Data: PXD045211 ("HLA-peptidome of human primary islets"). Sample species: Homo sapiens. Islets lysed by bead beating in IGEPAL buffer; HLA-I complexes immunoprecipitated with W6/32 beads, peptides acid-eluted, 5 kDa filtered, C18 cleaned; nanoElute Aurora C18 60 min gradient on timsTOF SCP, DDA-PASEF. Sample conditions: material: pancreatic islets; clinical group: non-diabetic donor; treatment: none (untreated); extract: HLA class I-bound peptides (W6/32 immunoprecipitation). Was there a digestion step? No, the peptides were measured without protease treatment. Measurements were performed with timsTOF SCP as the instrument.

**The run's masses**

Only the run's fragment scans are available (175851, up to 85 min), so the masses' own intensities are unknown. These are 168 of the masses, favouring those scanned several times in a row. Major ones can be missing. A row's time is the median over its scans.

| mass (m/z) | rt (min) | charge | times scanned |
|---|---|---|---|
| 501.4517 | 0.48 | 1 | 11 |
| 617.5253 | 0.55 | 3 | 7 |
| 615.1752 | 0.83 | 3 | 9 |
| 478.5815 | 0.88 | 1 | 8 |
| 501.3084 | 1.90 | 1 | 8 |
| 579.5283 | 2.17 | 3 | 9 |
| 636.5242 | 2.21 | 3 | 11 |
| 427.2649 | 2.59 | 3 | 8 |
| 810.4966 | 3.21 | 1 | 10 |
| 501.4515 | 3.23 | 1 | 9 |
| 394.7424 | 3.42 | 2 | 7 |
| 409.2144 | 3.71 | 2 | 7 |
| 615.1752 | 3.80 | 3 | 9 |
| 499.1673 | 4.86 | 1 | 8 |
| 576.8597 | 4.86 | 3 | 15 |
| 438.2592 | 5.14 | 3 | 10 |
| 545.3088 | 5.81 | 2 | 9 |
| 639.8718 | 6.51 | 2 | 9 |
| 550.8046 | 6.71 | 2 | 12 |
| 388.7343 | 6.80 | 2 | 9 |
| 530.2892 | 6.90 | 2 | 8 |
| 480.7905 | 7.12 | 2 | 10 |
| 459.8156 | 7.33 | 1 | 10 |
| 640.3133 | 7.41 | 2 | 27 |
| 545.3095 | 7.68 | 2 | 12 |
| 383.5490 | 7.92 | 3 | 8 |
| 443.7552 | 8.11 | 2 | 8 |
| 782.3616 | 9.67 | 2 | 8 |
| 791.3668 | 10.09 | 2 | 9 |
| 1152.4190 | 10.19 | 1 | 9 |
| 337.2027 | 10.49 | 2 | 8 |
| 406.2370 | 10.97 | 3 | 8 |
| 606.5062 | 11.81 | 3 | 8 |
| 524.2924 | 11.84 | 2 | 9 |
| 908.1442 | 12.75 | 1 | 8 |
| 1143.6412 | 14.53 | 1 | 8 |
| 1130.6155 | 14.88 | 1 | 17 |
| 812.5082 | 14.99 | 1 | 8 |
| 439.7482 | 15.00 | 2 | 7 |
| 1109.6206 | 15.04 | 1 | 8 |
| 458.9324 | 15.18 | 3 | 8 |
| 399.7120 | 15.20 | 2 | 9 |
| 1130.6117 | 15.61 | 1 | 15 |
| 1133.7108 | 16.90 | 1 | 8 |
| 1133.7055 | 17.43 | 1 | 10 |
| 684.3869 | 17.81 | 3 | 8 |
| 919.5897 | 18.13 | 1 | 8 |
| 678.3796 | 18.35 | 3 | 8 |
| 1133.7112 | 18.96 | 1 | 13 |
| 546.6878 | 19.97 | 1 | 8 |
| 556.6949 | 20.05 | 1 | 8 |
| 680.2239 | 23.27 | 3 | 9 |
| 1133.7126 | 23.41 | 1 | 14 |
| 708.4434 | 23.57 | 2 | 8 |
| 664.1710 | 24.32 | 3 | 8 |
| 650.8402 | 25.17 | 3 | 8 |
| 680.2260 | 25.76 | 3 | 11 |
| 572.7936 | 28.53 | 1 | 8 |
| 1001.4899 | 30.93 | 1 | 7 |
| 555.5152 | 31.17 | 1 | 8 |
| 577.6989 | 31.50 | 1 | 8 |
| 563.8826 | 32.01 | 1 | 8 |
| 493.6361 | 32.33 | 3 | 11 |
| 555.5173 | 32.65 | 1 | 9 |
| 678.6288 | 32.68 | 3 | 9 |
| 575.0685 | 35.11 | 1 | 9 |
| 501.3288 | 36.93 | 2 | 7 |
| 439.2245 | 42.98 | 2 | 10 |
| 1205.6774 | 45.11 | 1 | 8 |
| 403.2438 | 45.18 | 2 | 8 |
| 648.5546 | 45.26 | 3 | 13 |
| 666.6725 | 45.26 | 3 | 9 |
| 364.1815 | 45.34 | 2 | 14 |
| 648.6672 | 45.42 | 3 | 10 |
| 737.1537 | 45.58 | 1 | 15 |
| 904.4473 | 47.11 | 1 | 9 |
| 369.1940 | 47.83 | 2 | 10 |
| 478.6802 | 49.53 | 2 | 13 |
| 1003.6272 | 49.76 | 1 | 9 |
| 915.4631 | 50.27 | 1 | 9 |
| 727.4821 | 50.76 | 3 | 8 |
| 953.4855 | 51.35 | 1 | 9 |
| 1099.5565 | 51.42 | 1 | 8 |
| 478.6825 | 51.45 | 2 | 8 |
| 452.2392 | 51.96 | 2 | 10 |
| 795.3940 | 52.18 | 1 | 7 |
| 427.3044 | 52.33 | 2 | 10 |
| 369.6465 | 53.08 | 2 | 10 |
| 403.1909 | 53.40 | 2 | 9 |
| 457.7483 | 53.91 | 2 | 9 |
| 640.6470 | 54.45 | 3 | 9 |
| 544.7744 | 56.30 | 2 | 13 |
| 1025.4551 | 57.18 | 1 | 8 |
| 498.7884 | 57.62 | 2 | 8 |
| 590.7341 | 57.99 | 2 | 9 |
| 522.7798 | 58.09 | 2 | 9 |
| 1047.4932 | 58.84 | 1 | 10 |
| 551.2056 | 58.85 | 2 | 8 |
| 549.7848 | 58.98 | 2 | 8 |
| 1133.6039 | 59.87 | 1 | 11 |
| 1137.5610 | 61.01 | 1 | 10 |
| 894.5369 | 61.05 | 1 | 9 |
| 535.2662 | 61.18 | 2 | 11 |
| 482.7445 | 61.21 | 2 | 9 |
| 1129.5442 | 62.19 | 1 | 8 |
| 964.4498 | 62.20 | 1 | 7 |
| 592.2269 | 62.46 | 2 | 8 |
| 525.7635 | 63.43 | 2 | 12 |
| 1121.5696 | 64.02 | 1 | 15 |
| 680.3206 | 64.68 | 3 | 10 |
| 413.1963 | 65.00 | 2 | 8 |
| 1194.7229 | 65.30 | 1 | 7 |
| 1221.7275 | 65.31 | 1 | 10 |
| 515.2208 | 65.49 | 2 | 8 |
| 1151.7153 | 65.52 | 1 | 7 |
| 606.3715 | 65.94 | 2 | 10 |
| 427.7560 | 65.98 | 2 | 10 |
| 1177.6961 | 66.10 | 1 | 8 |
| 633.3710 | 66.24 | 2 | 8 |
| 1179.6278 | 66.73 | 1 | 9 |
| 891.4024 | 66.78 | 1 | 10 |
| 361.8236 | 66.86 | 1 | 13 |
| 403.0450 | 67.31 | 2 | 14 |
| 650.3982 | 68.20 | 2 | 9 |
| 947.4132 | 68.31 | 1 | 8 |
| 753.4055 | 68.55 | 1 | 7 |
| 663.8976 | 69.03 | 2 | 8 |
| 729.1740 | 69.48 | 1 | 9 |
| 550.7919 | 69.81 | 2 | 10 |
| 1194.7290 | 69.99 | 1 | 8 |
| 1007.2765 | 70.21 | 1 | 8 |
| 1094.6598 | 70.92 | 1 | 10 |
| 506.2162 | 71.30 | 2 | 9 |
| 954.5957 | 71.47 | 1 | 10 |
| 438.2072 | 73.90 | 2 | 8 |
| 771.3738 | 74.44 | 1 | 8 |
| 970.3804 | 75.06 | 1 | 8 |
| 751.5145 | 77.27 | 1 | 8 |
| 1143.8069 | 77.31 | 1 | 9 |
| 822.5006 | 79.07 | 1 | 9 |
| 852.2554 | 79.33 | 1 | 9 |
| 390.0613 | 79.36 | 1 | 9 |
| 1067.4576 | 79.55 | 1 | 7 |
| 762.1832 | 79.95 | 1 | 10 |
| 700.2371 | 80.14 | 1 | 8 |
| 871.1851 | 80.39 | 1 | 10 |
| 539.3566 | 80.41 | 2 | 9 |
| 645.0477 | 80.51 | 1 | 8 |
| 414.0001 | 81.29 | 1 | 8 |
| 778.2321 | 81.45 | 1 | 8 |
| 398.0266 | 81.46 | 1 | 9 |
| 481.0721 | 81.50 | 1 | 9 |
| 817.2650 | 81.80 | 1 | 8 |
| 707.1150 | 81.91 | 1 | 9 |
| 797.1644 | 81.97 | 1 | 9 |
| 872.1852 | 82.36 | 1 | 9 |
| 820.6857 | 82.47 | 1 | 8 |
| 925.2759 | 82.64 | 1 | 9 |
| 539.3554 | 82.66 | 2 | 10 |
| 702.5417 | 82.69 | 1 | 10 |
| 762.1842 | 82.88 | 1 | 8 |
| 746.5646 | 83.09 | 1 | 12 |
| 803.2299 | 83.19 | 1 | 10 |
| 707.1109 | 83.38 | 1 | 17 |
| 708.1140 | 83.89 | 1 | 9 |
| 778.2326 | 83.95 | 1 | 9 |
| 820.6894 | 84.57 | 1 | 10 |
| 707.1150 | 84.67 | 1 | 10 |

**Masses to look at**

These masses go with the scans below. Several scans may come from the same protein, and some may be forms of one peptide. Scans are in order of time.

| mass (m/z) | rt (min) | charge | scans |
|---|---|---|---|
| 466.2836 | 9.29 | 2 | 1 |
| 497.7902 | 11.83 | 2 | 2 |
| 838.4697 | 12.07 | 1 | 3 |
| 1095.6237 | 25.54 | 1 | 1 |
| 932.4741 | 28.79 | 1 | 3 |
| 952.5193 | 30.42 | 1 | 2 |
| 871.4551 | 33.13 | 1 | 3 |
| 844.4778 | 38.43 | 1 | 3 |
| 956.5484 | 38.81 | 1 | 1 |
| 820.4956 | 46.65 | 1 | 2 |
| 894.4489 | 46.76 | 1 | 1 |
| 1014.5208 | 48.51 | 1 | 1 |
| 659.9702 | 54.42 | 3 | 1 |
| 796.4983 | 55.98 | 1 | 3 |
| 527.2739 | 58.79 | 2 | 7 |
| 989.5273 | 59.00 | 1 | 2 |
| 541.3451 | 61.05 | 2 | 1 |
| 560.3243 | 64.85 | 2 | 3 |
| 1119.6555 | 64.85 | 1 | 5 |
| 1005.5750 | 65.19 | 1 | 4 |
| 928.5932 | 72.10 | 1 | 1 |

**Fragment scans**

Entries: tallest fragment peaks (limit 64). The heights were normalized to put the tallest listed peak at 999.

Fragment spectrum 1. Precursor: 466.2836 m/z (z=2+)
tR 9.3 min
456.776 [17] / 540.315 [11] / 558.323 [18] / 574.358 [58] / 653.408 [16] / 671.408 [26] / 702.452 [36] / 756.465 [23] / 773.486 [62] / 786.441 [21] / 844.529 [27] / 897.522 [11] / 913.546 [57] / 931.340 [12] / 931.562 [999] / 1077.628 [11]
Ions assigned: 574.358 y5 | 702.452 y6 +K | 773.486 y7 +A | 844.529 y8 +A | 558.323 b6 | 671.408 b7 +L | 756.465 y7-NH3 | 540.315 b6-H2O | 653.408 b7-H2O | 931.562 p
Proposed peptides:
1) SAAKSLLNK, probability 99%

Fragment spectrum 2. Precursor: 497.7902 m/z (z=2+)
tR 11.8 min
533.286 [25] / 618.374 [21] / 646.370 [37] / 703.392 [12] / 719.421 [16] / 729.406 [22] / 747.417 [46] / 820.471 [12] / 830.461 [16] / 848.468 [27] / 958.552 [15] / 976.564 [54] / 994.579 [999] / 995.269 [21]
Ions assigned: 533.286 b5 | 646.370 b6 +L | 747.417 b7 +T | 848.468 b8 +T | 820.471 y8-H2O | 729.406 b7-H2O | 830.461 b8-H2O | 618.374 a6 | 719.421 a7 | 994.579 p
Proposed peptides:
1) RVYGGLTTK, probability 90%

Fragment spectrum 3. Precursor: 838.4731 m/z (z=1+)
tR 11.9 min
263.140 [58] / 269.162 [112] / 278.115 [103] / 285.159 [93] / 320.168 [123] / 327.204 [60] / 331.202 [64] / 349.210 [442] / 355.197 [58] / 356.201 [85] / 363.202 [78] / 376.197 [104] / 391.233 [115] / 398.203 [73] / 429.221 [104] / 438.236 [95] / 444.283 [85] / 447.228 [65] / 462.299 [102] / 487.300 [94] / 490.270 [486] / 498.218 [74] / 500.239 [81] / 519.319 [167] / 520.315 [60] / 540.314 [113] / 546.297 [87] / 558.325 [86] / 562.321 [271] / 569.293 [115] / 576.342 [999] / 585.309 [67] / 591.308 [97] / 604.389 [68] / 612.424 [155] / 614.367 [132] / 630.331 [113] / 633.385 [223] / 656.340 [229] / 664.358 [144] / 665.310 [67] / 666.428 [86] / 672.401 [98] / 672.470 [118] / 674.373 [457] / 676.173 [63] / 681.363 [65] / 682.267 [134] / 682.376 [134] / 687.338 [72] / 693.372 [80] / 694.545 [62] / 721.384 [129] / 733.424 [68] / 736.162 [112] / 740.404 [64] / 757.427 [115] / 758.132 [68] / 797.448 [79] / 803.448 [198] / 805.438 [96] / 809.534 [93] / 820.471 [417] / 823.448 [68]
Ions assigned: 349.210 y3 +TTK | 462.299 y4 +L | 519.319 y5 +G | 576.342 y6 +G | 263.140 b2 +VY | 320.168 b3 +G | 490.270 b5 +GL | 591.308 b6 +T | 331.202 y3-H2O | 444.283 y4-H2O | 558.325 y6-H2O | 721.384 y7-H2O | 674.373 b7-H2O | 820.471 p-H2O | 278.115 YGG internal | 520.315 y5 13C
Proposed peptides:
1) VYGGLTTK, probability 99%

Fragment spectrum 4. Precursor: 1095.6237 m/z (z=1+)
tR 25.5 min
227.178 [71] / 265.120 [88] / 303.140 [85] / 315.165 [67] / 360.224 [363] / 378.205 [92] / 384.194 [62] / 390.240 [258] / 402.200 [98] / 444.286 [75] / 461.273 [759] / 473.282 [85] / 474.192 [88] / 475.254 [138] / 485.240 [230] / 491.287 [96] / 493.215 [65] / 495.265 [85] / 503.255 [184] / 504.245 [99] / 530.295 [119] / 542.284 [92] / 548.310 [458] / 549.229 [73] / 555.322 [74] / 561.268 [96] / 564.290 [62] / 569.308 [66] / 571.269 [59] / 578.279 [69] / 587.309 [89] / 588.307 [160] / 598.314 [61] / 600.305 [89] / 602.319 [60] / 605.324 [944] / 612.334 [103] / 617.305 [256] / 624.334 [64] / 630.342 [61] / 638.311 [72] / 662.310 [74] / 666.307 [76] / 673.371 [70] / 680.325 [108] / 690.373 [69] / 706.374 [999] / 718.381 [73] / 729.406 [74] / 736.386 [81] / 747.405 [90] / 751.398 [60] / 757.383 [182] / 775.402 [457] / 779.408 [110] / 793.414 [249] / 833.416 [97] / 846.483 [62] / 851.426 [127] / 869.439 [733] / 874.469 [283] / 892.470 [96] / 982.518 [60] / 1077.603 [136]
Ions assigned: 360.224 y4 | 461.273 y5 +T | 605.324 y7 +GS | 706.374 y8 +T | 869.439 y9 +Y | 982.518 y10 +L | 227.178 b2 +IL | 390.240 b3 +Y | 491.287 b4 +T | 548.310 b5 +G | 736.386 b7 +ST | 793.414 b8 +G | 892.470 b9 +V | 587.309 y7-H2O | 588.307 y7-NH3 | 851.426 y9-H2O | 530.295 b5-H2O | 718.381 b7-H2O | 775.402 b8-H2O | 874.469 b9-H2O | 1077.603 p-H2O | 265.120 YT internal | 315.165 TGVG internal | 378.205 LYT internal
Proposed peptides:
1) ILYTGSTGVGK, probability 99%

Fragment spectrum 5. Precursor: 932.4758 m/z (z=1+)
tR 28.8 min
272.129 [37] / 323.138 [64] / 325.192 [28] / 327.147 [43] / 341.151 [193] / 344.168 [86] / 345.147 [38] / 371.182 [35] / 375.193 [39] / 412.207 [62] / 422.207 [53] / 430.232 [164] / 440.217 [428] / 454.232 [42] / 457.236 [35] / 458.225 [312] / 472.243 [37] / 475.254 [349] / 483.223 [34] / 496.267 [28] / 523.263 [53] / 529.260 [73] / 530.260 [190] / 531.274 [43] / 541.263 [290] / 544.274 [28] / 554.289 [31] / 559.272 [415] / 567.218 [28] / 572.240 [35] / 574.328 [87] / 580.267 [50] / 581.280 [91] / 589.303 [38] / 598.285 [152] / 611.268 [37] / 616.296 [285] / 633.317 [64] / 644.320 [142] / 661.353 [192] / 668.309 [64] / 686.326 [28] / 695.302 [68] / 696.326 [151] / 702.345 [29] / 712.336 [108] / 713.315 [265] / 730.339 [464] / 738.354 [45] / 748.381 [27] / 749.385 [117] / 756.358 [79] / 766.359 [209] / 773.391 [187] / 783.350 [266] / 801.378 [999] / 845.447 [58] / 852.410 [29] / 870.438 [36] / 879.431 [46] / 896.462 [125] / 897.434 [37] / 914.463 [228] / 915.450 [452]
Ions assigned: 475.254 y5 | 574.328 y6 +V | 661.353 y7 +S | 748.381 y8 +S | 845.447 y9 +P | 272.129 b3 +SPS | 458.225 b5 +SV | 559.272 b6 +T | 616.296 b7 +G | 730.339 b8 +N | 801.378 b9 +A | 457.236 y5-H2O | 644.320 y7-NH3 | 440.217 b5-H2O | 541.263 b6-H2O | 598.285 b7-H2O | 712.336 b8-H2O | 713.315 b8-NH3 | 430.232 a5 | 531.274 a6 | 702.345 a8 | 773.391 a9 | 914.463 p-H2O | 915.450 p-NH3 | 375.193 SSVT internal | 472.243 PSSVT internal | 529.260 PSSVTG internal
Proposed peptides:
1) SPSSVTGNAL, probability 99%

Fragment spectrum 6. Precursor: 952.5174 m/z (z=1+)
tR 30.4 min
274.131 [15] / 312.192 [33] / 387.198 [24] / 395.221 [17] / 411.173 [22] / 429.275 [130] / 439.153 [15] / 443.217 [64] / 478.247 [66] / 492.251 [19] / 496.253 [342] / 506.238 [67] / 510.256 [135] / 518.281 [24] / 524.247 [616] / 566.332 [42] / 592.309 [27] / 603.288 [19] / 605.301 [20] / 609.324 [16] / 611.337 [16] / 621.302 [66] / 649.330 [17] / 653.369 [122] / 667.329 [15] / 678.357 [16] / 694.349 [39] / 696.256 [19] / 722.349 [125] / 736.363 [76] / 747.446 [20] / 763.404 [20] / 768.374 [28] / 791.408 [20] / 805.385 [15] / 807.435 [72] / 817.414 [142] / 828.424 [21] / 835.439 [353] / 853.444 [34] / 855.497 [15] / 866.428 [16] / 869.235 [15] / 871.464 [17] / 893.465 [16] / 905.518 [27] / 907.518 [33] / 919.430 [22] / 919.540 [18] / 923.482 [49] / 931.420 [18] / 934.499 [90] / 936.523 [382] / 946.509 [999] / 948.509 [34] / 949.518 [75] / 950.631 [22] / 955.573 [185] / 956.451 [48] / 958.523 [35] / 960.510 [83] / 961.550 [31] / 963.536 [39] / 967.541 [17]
Ions assigned: 429.275 y4 | 566.332 y5 +H | 653.369 y6 +S | 768.374 y7 +D | 387.198 b4 | 524.247 b5 +H | 621.302 b6 +P | 722.349 b7 +T | 835.439 b8 +I | 506.238 b5-H2O | 603.288 b6-H2O | 817.414 b8-H2O | 496.253 a5 | 694.349 a7 | 807.435 a8 | 934.499 p-H2O | 312.192 PTI internal
Proposed peptides:
1) ALDSHPTIV, probability 99%

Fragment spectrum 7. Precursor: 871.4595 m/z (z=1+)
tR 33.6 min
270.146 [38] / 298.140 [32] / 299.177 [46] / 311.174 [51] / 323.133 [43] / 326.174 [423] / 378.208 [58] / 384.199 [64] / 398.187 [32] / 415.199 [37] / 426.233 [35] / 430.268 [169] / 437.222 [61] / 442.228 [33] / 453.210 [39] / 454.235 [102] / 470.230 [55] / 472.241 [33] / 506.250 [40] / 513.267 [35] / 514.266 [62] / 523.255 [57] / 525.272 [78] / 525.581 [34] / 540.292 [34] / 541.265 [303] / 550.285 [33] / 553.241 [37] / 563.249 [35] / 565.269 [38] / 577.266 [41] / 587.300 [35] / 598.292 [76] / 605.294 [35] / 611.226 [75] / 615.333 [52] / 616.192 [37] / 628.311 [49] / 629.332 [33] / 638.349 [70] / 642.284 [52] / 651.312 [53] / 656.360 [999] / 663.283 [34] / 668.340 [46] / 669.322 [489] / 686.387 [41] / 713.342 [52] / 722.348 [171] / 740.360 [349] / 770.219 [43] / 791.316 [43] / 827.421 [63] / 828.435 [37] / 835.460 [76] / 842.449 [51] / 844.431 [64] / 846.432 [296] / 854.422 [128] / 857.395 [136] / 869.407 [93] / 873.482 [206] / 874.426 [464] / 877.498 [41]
Ions assigned: 430.268 y5 | 656.360 y7 +PE | 541.265 b5 | 598.292 b6 +G | 669.322 b7 +A | 740.360 b8 +A | 638.349 y7-H2O | 523.255 b5-H2O | 651.312 b7-H2O | 722.348 b8-H2O | 513.267 a5 | 854.422 p-NH3 | 299.177 VGAA internal | 326.174 PEV internal | 454.235 QPEV internal | 525.272 PEVGAA internal
Proposed peptides:
1) SQPEVGAAI, probability 99%

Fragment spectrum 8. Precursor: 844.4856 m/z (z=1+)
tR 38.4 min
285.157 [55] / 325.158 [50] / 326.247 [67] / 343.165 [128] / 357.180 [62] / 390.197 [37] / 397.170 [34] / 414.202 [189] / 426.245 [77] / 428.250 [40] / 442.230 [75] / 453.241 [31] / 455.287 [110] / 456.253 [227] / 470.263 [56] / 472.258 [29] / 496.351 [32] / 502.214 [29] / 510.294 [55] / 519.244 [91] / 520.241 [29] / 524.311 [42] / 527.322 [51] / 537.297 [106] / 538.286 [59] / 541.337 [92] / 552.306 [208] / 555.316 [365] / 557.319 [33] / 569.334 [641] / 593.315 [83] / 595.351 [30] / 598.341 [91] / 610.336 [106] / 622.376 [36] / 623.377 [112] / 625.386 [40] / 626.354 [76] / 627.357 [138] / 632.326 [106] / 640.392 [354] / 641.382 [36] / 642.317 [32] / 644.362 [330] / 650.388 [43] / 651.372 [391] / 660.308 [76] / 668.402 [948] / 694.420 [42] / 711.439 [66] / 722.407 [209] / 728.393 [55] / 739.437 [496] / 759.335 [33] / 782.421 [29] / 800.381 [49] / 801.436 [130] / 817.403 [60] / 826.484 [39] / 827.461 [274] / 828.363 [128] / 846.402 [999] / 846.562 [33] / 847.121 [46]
Ions assigned: 390.197 y4 | 519.244 y5 +E | 632.326 y6 +I | 326.247 b3 +VLI | 455.287 b4 +E | 569.334 b5 +N | 668.402 b6 +V | 739.437 b7 +A | 502.214 y5-NH3 | 728.393 y7-NH3 | 552.306 b5-NH3 | 650.388 b6-H2O | 651.372 b6-NH3 | 722.407 b7-NH3 | 541.337 a5 | 711.439 a7 | 826.484 p-H2O | 827.461 p-NH3 | 285.157 NVA internal | 325.158 ENV-H2O internal | 343.165 ENV internal | 357.180 IEN internal | 414.202 ENVA internal | 456.253 IENV internal | 470.263 LIEN internal | 520.241 y5 13C
Proposed peptides:
1) VLIENVAS, probability 95%

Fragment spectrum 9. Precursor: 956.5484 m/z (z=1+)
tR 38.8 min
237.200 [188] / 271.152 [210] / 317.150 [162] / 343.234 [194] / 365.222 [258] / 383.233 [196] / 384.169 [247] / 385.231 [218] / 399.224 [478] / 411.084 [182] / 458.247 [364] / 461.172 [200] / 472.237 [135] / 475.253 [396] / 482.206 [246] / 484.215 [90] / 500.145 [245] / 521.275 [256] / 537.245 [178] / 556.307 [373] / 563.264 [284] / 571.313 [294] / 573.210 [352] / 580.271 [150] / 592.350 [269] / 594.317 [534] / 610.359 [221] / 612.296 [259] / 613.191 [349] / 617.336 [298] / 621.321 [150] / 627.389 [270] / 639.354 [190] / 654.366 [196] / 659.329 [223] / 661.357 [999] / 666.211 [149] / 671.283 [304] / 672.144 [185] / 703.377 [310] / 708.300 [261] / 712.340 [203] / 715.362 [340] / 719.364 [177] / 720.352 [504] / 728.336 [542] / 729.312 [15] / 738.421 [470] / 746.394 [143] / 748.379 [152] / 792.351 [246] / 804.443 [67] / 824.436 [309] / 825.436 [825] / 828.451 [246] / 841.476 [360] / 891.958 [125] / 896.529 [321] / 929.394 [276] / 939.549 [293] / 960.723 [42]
Ions assigned: 475.253 y4 | 661.357 y6 +SV | 383.233 b4 | 610.359 b6 +VQ | 738.421 b7 +Q | 556.307 y5-H2O | 365.222 b4-H2O | 592.350 b6-H2O | 639.354 PVSVQQ internal
Proposed peptides:
1) VPVSVQQSL, probability 99%

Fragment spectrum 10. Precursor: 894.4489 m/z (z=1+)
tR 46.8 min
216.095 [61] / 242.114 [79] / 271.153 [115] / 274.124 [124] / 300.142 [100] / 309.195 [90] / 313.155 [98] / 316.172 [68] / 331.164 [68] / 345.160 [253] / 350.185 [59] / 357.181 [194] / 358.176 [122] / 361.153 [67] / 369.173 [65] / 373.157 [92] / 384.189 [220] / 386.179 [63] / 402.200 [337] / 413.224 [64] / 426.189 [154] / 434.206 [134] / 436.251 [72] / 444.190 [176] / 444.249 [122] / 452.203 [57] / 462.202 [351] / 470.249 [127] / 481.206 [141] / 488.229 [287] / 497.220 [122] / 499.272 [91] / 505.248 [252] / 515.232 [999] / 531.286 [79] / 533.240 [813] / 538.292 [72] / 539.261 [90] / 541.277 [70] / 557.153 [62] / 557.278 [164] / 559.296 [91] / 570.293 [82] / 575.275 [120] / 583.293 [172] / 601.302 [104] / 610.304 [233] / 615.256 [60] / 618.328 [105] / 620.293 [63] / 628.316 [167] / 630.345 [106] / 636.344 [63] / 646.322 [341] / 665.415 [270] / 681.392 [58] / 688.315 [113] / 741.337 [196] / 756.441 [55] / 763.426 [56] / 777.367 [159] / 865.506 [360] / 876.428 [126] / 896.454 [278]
Ions assigned: 274.124 b3 +AMA | 361.153 b4 +S | 462.202 b5 +T | 533.240 b6 +A | 646.322 b7 +I | 777.367 b8 +M | 444.190 b5-H2O | 515.232 b6-H2O | 628.316 b7-H2O | 434.206 a5 | 505.248 a6 | 618.328 a7 | 876.428 p-H2O | 316.172 AIM internal | 331.164 ASTA internal
Proposed peptides:
1) AMASTAIMV, probability 99%

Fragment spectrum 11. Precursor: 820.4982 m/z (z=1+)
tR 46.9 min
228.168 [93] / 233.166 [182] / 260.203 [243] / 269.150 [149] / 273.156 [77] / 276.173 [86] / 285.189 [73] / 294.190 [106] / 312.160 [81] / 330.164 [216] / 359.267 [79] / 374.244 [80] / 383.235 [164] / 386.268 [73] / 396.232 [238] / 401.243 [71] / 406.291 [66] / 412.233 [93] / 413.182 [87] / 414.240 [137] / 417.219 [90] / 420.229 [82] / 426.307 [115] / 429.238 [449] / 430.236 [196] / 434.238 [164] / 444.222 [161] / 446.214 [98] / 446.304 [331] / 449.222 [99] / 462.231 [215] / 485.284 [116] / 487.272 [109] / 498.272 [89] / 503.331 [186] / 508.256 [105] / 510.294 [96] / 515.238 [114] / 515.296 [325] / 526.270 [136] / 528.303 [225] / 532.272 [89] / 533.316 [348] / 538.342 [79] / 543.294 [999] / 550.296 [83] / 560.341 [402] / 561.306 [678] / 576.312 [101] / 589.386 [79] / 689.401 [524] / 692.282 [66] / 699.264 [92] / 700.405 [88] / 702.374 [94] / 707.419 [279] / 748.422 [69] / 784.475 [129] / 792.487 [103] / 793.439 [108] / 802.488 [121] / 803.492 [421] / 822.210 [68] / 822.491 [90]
Ions assigned: 260.203 y2 +KL | 359.267 y3 +V | 446.304 y4 +S | 503.331 y5 +G | 560.341 y6 +G | 707.419 y7 +F | 462.231 b5 | 561.306 b6 +V | 689.401 b7 +K | 444.222 b5-H2O | 543.294 b6-H2O | 233.166 a2 | 434.238 a5 | 533.316 a6 | 802.488 p-H2O | 803.492 p-NH3 | 228.168 VK internal
Proposed peptides:
1) LFGGSVKL, probability 95%

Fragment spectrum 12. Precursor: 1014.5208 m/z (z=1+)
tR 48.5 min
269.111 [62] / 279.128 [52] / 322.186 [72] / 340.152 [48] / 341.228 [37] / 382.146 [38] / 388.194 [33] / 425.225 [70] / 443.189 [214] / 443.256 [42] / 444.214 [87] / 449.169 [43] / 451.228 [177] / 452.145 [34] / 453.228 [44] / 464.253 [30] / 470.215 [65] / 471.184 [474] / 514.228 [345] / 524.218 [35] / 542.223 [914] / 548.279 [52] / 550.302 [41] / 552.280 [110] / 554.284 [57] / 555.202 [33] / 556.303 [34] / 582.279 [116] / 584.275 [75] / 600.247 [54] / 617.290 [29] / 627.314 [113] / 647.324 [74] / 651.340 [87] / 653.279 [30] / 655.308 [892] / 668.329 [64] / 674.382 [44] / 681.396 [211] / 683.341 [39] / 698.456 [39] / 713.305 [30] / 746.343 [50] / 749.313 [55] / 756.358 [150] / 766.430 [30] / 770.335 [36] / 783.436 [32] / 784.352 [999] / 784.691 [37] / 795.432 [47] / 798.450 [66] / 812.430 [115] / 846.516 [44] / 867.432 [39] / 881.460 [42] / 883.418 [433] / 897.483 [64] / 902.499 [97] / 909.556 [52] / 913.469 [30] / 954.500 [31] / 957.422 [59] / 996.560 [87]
Ions assigned: 681.396 y6 | 812.430 y7 +M | 471.184 b4 | 542.223 b5 +A | 655.308 b6 +L | 784.352 b7 +E | 883.418 b8 +V | 524.218 b5-H2O | 443.189 a4 | 514.228 a5 | 627.314 a6 | 756.358 a7 | 269.111 MH internal | 322.186 HAL internal | 451.228 HALE internal | 453.228 MHAL internal
Proposed peptides:
1) AMMHALEVL, probability 99%

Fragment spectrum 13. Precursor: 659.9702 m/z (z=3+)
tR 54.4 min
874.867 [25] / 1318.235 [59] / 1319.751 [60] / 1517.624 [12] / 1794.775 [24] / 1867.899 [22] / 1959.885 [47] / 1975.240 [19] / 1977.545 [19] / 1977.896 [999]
Ions assigned: none made
Proposed peptides: not identified

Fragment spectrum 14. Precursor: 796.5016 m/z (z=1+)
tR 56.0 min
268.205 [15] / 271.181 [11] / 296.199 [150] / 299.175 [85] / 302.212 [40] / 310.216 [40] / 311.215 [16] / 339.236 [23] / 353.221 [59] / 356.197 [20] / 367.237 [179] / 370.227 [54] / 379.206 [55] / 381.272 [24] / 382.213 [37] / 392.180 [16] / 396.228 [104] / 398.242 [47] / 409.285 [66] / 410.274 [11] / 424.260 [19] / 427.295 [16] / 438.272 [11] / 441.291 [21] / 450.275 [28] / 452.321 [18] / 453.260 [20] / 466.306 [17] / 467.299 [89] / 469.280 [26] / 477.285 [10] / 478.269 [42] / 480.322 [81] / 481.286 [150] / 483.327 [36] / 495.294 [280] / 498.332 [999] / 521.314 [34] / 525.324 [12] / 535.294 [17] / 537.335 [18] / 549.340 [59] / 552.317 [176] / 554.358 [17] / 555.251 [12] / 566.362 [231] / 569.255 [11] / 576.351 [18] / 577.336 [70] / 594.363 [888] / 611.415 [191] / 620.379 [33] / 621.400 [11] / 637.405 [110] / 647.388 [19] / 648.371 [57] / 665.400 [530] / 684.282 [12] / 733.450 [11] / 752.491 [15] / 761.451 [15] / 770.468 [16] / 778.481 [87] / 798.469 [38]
Ions assigned: 302.212 y3 +VAI | 498.332 y5 +PV | 611.415 y6 +L | 299.175 b3 +GQL | 396.228 b4 +P | 495.294 b5 +V | 594.363 b6 +V | 665.400 b7 +A | 379.206 b4-NH3 | 477.285 b5-H2O | 478.269 b5-NH3 | 576.351 b6-H2O | 577.336 b6-NH3 | 647.388 b7-H2O | 648.371 b7-NH3 | 271.181 a3 | 467.299 a5 | 566.362 a6 | 637.405 a7 | 778.481 p-H2O | 296.199 PVV internal | 310.216 LPV internal | 367.237 PVVA internal | 409.285 LPVV internal | 438.272 QLPV internal | 311.215 LPV internal 13C
Proposed peptides:
1) GQLPVVAI, probability 90%

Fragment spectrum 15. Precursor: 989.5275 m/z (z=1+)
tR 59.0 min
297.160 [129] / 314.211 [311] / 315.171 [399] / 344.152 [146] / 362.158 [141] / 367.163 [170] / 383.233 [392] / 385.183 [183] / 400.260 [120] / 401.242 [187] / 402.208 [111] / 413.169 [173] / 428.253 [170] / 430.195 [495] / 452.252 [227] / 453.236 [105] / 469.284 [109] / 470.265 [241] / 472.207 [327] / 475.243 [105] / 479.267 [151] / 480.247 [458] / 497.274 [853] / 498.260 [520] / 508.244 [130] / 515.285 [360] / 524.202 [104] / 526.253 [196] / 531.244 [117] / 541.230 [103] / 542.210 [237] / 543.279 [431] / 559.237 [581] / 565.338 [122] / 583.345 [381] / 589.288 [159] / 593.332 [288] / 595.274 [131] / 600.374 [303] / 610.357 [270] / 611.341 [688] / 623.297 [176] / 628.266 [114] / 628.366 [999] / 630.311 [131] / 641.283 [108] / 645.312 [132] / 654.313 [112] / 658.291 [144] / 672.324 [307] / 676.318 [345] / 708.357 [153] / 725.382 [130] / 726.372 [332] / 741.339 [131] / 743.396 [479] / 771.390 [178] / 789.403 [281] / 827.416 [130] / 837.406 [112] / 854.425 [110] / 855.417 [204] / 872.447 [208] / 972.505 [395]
Ions assigned: 362.158 y3 +DEV | 475.243 y4 +L | 589.288 y5 +N | 676.318 y6 +S | 789.403 y7 +L | 314.211 b3 +SLL | 401.242 b4 +S | 515.285 b5 +N | 628.366 b6 +L | 743.396 b7 +D | 872.447 b8 +E | 344.152 y3-H2O | 771.390 y7-H2O | 383.233 b4-H2O | 497.274 b5-H2O | 498.260 b5-NH3 | 610.357 b6-H2O | 611.341 b6-NH3 | 725.382 b7-H2O | 726.372 b7-NH3 | 854.425 b8-H2O | 855.417 b8-NH3 | 600.374 a6 | 297.160 LSN-H2O internal | 315.171 LSN internal | 428.253 LLSN internal | 430.195 SNLD internal | 472.207 NLDE internal
Proposed peptides:
1) SLLSNLDEV, probability 90%
2) SIISNLDEV, probability 5%
The I/L forms fit the peaks equally well.

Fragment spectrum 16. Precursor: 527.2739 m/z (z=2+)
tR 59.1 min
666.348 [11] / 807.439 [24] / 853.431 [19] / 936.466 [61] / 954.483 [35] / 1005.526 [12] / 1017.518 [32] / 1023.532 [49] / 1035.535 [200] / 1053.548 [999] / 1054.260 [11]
Ions assigned: none made
Proposed peptides: unidentified

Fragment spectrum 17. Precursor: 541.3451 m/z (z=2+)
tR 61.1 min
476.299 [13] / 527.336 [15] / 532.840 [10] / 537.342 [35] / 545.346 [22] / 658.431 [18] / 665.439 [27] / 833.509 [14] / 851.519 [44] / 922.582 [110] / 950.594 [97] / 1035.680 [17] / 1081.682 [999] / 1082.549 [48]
Ions assigned: 545.346 y4 | 658.431 y5 +I | 537.342 b5 | 665.439 b6 +K | 851.519 b7 +W | 950.594 b8 +V | 527.336 y4-H2O | 833.509 b7-H2O | 922.582 a8 | 1081.682 p
Proposed peptides:
1) [-17.0265]-QLAKIKWVI, probability 98%

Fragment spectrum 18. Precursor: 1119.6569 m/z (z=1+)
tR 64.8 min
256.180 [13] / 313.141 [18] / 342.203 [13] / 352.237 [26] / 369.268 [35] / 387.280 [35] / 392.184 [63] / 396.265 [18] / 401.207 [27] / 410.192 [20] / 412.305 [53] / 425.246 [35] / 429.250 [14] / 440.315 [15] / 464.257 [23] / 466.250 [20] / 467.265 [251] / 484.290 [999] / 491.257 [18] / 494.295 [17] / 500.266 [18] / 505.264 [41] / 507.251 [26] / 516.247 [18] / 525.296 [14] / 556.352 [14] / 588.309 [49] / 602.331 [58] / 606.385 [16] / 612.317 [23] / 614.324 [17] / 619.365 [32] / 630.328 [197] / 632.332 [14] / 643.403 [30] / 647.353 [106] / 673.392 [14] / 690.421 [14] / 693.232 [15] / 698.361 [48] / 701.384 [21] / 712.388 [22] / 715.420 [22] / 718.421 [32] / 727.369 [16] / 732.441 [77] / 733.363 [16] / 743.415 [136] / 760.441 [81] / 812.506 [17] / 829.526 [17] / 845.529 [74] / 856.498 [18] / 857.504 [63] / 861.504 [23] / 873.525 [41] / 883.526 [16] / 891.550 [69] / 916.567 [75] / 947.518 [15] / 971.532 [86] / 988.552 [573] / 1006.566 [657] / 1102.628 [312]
Ions assigned: 256.180 b2 +RV | 369.268 b3 +I | 484.290 b4 +D | 647.353 b5 +Y | 760.441 b6 +I | 873.525 b7 +L | 988.552 b8 +D | 342.203 y3-H2O | 467.265 b4-NH3 | 630.328 b5-NH3 | 743.415 b6-NH3 | 856.498 b7-NH3 | 971.532 b8-NH3 | 619.365 a5 | 732.441 a6 | 845.529 a7 | 1102.628 p-NH3 | 392.184 IDY internal | 491.257 VIDY internal | 505.264 IDYI internal
Proposed peptides:
1) RVIDYILDL, probability 99%

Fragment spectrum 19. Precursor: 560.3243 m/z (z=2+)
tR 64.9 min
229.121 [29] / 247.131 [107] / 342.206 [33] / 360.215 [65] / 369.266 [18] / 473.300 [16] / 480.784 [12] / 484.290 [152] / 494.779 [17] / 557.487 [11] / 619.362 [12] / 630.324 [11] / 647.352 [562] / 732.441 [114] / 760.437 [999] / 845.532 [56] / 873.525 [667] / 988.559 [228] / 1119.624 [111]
Same neutral mass as scan 18, in a different charge state and at about the same time. Recurring here: scan 18's b3, b4, b5, b6, b7 and b8.
Ions assigned: 247.131 y2 +DL | 360.215 y3 +L | 473.300 y4 +I | 369.266 b3 +RVI | 484.290 b4 +D | 647.352 b5 +Y | 760.437 b6 +I | 873.525 b7 +L | 988.559 b8 +D | 494.779 b8++ | 229.121 y2-H2O | 342.206 y3-H2O | 630.324 b5-NH3 | 619.362 a5 | 732.441 a6 | 845.532 a7
Proposed peptides:
1) RVIDYILDL, probability 99%

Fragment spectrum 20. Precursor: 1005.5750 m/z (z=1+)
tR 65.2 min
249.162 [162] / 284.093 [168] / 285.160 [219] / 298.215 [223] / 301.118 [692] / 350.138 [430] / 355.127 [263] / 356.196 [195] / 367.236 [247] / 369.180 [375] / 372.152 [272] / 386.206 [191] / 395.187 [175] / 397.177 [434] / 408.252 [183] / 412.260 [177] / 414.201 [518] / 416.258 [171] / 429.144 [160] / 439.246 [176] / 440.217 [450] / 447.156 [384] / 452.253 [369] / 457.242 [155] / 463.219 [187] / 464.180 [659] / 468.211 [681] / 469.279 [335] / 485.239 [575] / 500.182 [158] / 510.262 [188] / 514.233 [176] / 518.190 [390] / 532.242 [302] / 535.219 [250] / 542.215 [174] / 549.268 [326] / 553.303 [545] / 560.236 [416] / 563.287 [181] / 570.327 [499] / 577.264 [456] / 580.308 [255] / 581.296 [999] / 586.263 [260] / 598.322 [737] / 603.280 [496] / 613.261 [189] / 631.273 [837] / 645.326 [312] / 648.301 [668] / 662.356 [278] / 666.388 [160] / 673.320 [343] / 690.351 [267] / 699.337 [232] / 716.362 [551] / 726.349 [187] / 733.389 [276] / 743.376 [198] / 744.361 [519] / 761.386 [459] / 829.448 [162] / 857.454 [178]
Ions assigned: 408.252 y3 +YLL | 298.215 b3 +ALL | 412.260 b4 +N | 469.279 b5 +G | 598.322 b6 +E | 761.386 b7 +Y | 690.351 y6-H2O | 452.253 b5-NH3 | 580.308 b6-H2O | 581.296 b6-NH3 | 743.376 b7-H2O | 744.361 b7-NH3 | 570.327 a6 | 733.389 a7 | 285.160 LNG internal | 301.118 NGE internal | 350.138 GEY internal | 414.201 LNGE internal | 463.219 GEYL internal | 464.180 NGEY internal
Proposed peptides:
1) ALLNGEYLL, probability 99%

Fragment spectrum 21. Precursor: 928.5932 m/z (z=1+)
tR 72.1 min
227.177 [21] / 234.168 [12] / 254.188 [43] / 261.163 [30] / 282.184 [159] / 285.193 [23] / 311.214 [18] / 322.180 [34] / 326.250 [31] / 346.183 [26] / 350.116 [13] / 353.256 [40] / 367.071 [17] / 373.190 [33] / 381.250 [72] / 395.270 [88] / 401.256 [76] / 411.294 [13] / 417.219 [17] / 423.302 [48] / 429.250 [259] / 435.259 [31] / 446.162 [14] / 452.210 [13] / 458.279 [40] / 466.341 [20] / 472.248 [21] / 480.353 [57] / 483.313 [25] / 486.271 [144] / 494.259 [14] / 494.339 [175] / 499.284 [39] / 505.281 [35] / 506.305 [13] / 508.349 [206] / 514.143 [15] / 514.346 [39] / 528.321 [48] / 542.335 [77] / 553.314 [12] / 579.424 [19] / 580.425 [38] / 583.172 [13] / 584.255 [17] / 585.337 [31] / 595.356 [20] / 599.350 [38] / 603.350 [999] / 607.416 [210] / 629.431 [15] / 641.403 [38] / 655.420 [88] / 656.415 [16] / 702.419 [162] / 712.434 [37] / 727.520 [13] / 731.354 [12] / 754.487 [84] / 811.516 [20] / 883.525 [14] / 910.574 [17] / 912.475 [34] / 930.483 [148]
Ions assigned: 322.180 y3 +FGV | 435.259 y4 +I | 506.305 y5 +A | 603.350 y6 +P | 702.419 y7 +V | 227.177 b2 +II | 326.250 b3 +V | 423.302 b4 +P | 494.339 b5 +A | 607.416 b6 +I | 754.487 b7 +F | 811.516 b8 +G | 466.341 a5 | 579.424 a6 | 910.574 p-H2O | 261.163 IF internal | 282.184 PAI internal | 381.250 IVPA internal | 429.250 PAIF internal | 486.271 PAIFG internal
Proposed peptides:
1) IIVPAIFGV, probability 99%

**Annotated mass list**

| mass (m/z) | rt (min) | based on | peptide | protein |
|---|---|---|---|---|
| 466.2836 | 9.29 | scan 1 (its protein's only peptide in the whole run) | SAAKSLLNK | CAMK2G (rests on one peptide) |
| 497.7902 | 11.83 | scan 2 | RVYGGLTTK | PDCD6IP |
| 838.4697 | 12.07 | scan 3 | VYGGLTTK | PDCD6IP |
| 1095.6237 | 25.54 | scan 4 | ILYTGSTGVGK | ALDH3A1 |
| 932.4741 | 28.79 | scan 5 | SPSSVTGNAL | TERF2IP |
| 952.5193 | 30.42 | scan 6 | ALDSHPTIV | ID2 |
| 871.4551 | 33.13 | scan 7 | SQPEVGAAI | TERF2IP |
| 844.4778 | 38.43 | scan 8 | VLIENVAS | GPX2 |
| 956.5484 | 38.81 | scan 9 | VPVSVQQSL | PDCD6IP |
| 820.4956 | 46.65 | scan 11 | LFGGSVKL | PDCD6IP |
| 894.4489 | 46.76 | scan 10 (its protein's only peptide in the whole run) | AMASTAIMV | ORAI3 (rests on one peptide) |
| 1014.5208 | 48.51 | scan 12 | AMMHALEVL | ENAH |
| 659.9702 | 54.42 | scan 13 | unknown | - |
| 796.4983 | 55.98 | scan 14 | GQLPVVAI | - |
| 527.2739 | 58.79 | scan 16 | unknown | - |
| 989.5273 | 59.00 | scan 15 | SLLSNLDEV | PDCD6IP (or a close relative) |
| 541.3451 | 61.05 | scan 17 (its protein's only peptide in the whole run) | [-17.0265]-QLAKIKWVI | GET1 (rests on one peptide) |
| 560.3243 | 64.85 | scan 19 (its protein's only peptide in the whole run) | RVIDYILDL | ID3 (rests on one peptide) |
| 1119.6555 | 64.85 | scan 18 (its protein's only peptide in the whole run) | RVIDYILDL | ID3 (rests on one peptide) |
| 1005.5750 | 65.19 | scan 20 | ALLNGEYLL | WDR18 |
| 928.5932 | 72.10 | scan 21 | IIVPAIFGV | GPAT4 |

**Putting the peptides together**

- Scans 2, 3, 9, 11 and 15: 5 peptides of Programmed cell death 6-interacting protein (PDCD6IP, Q8WUM4). These scans cover residues 104-111, 359-367, 554-562 and 606-614 of its 868 residues. 1 of the peptides could also come from a close relative.
- Scans 5 and 7: 2 peptides of Telomeric repeat-binding factor 2-interacting protein 1 (TERF2IP, Q9NYB0). These scans cover residues 154-163 and 307-315 of its 399 residues.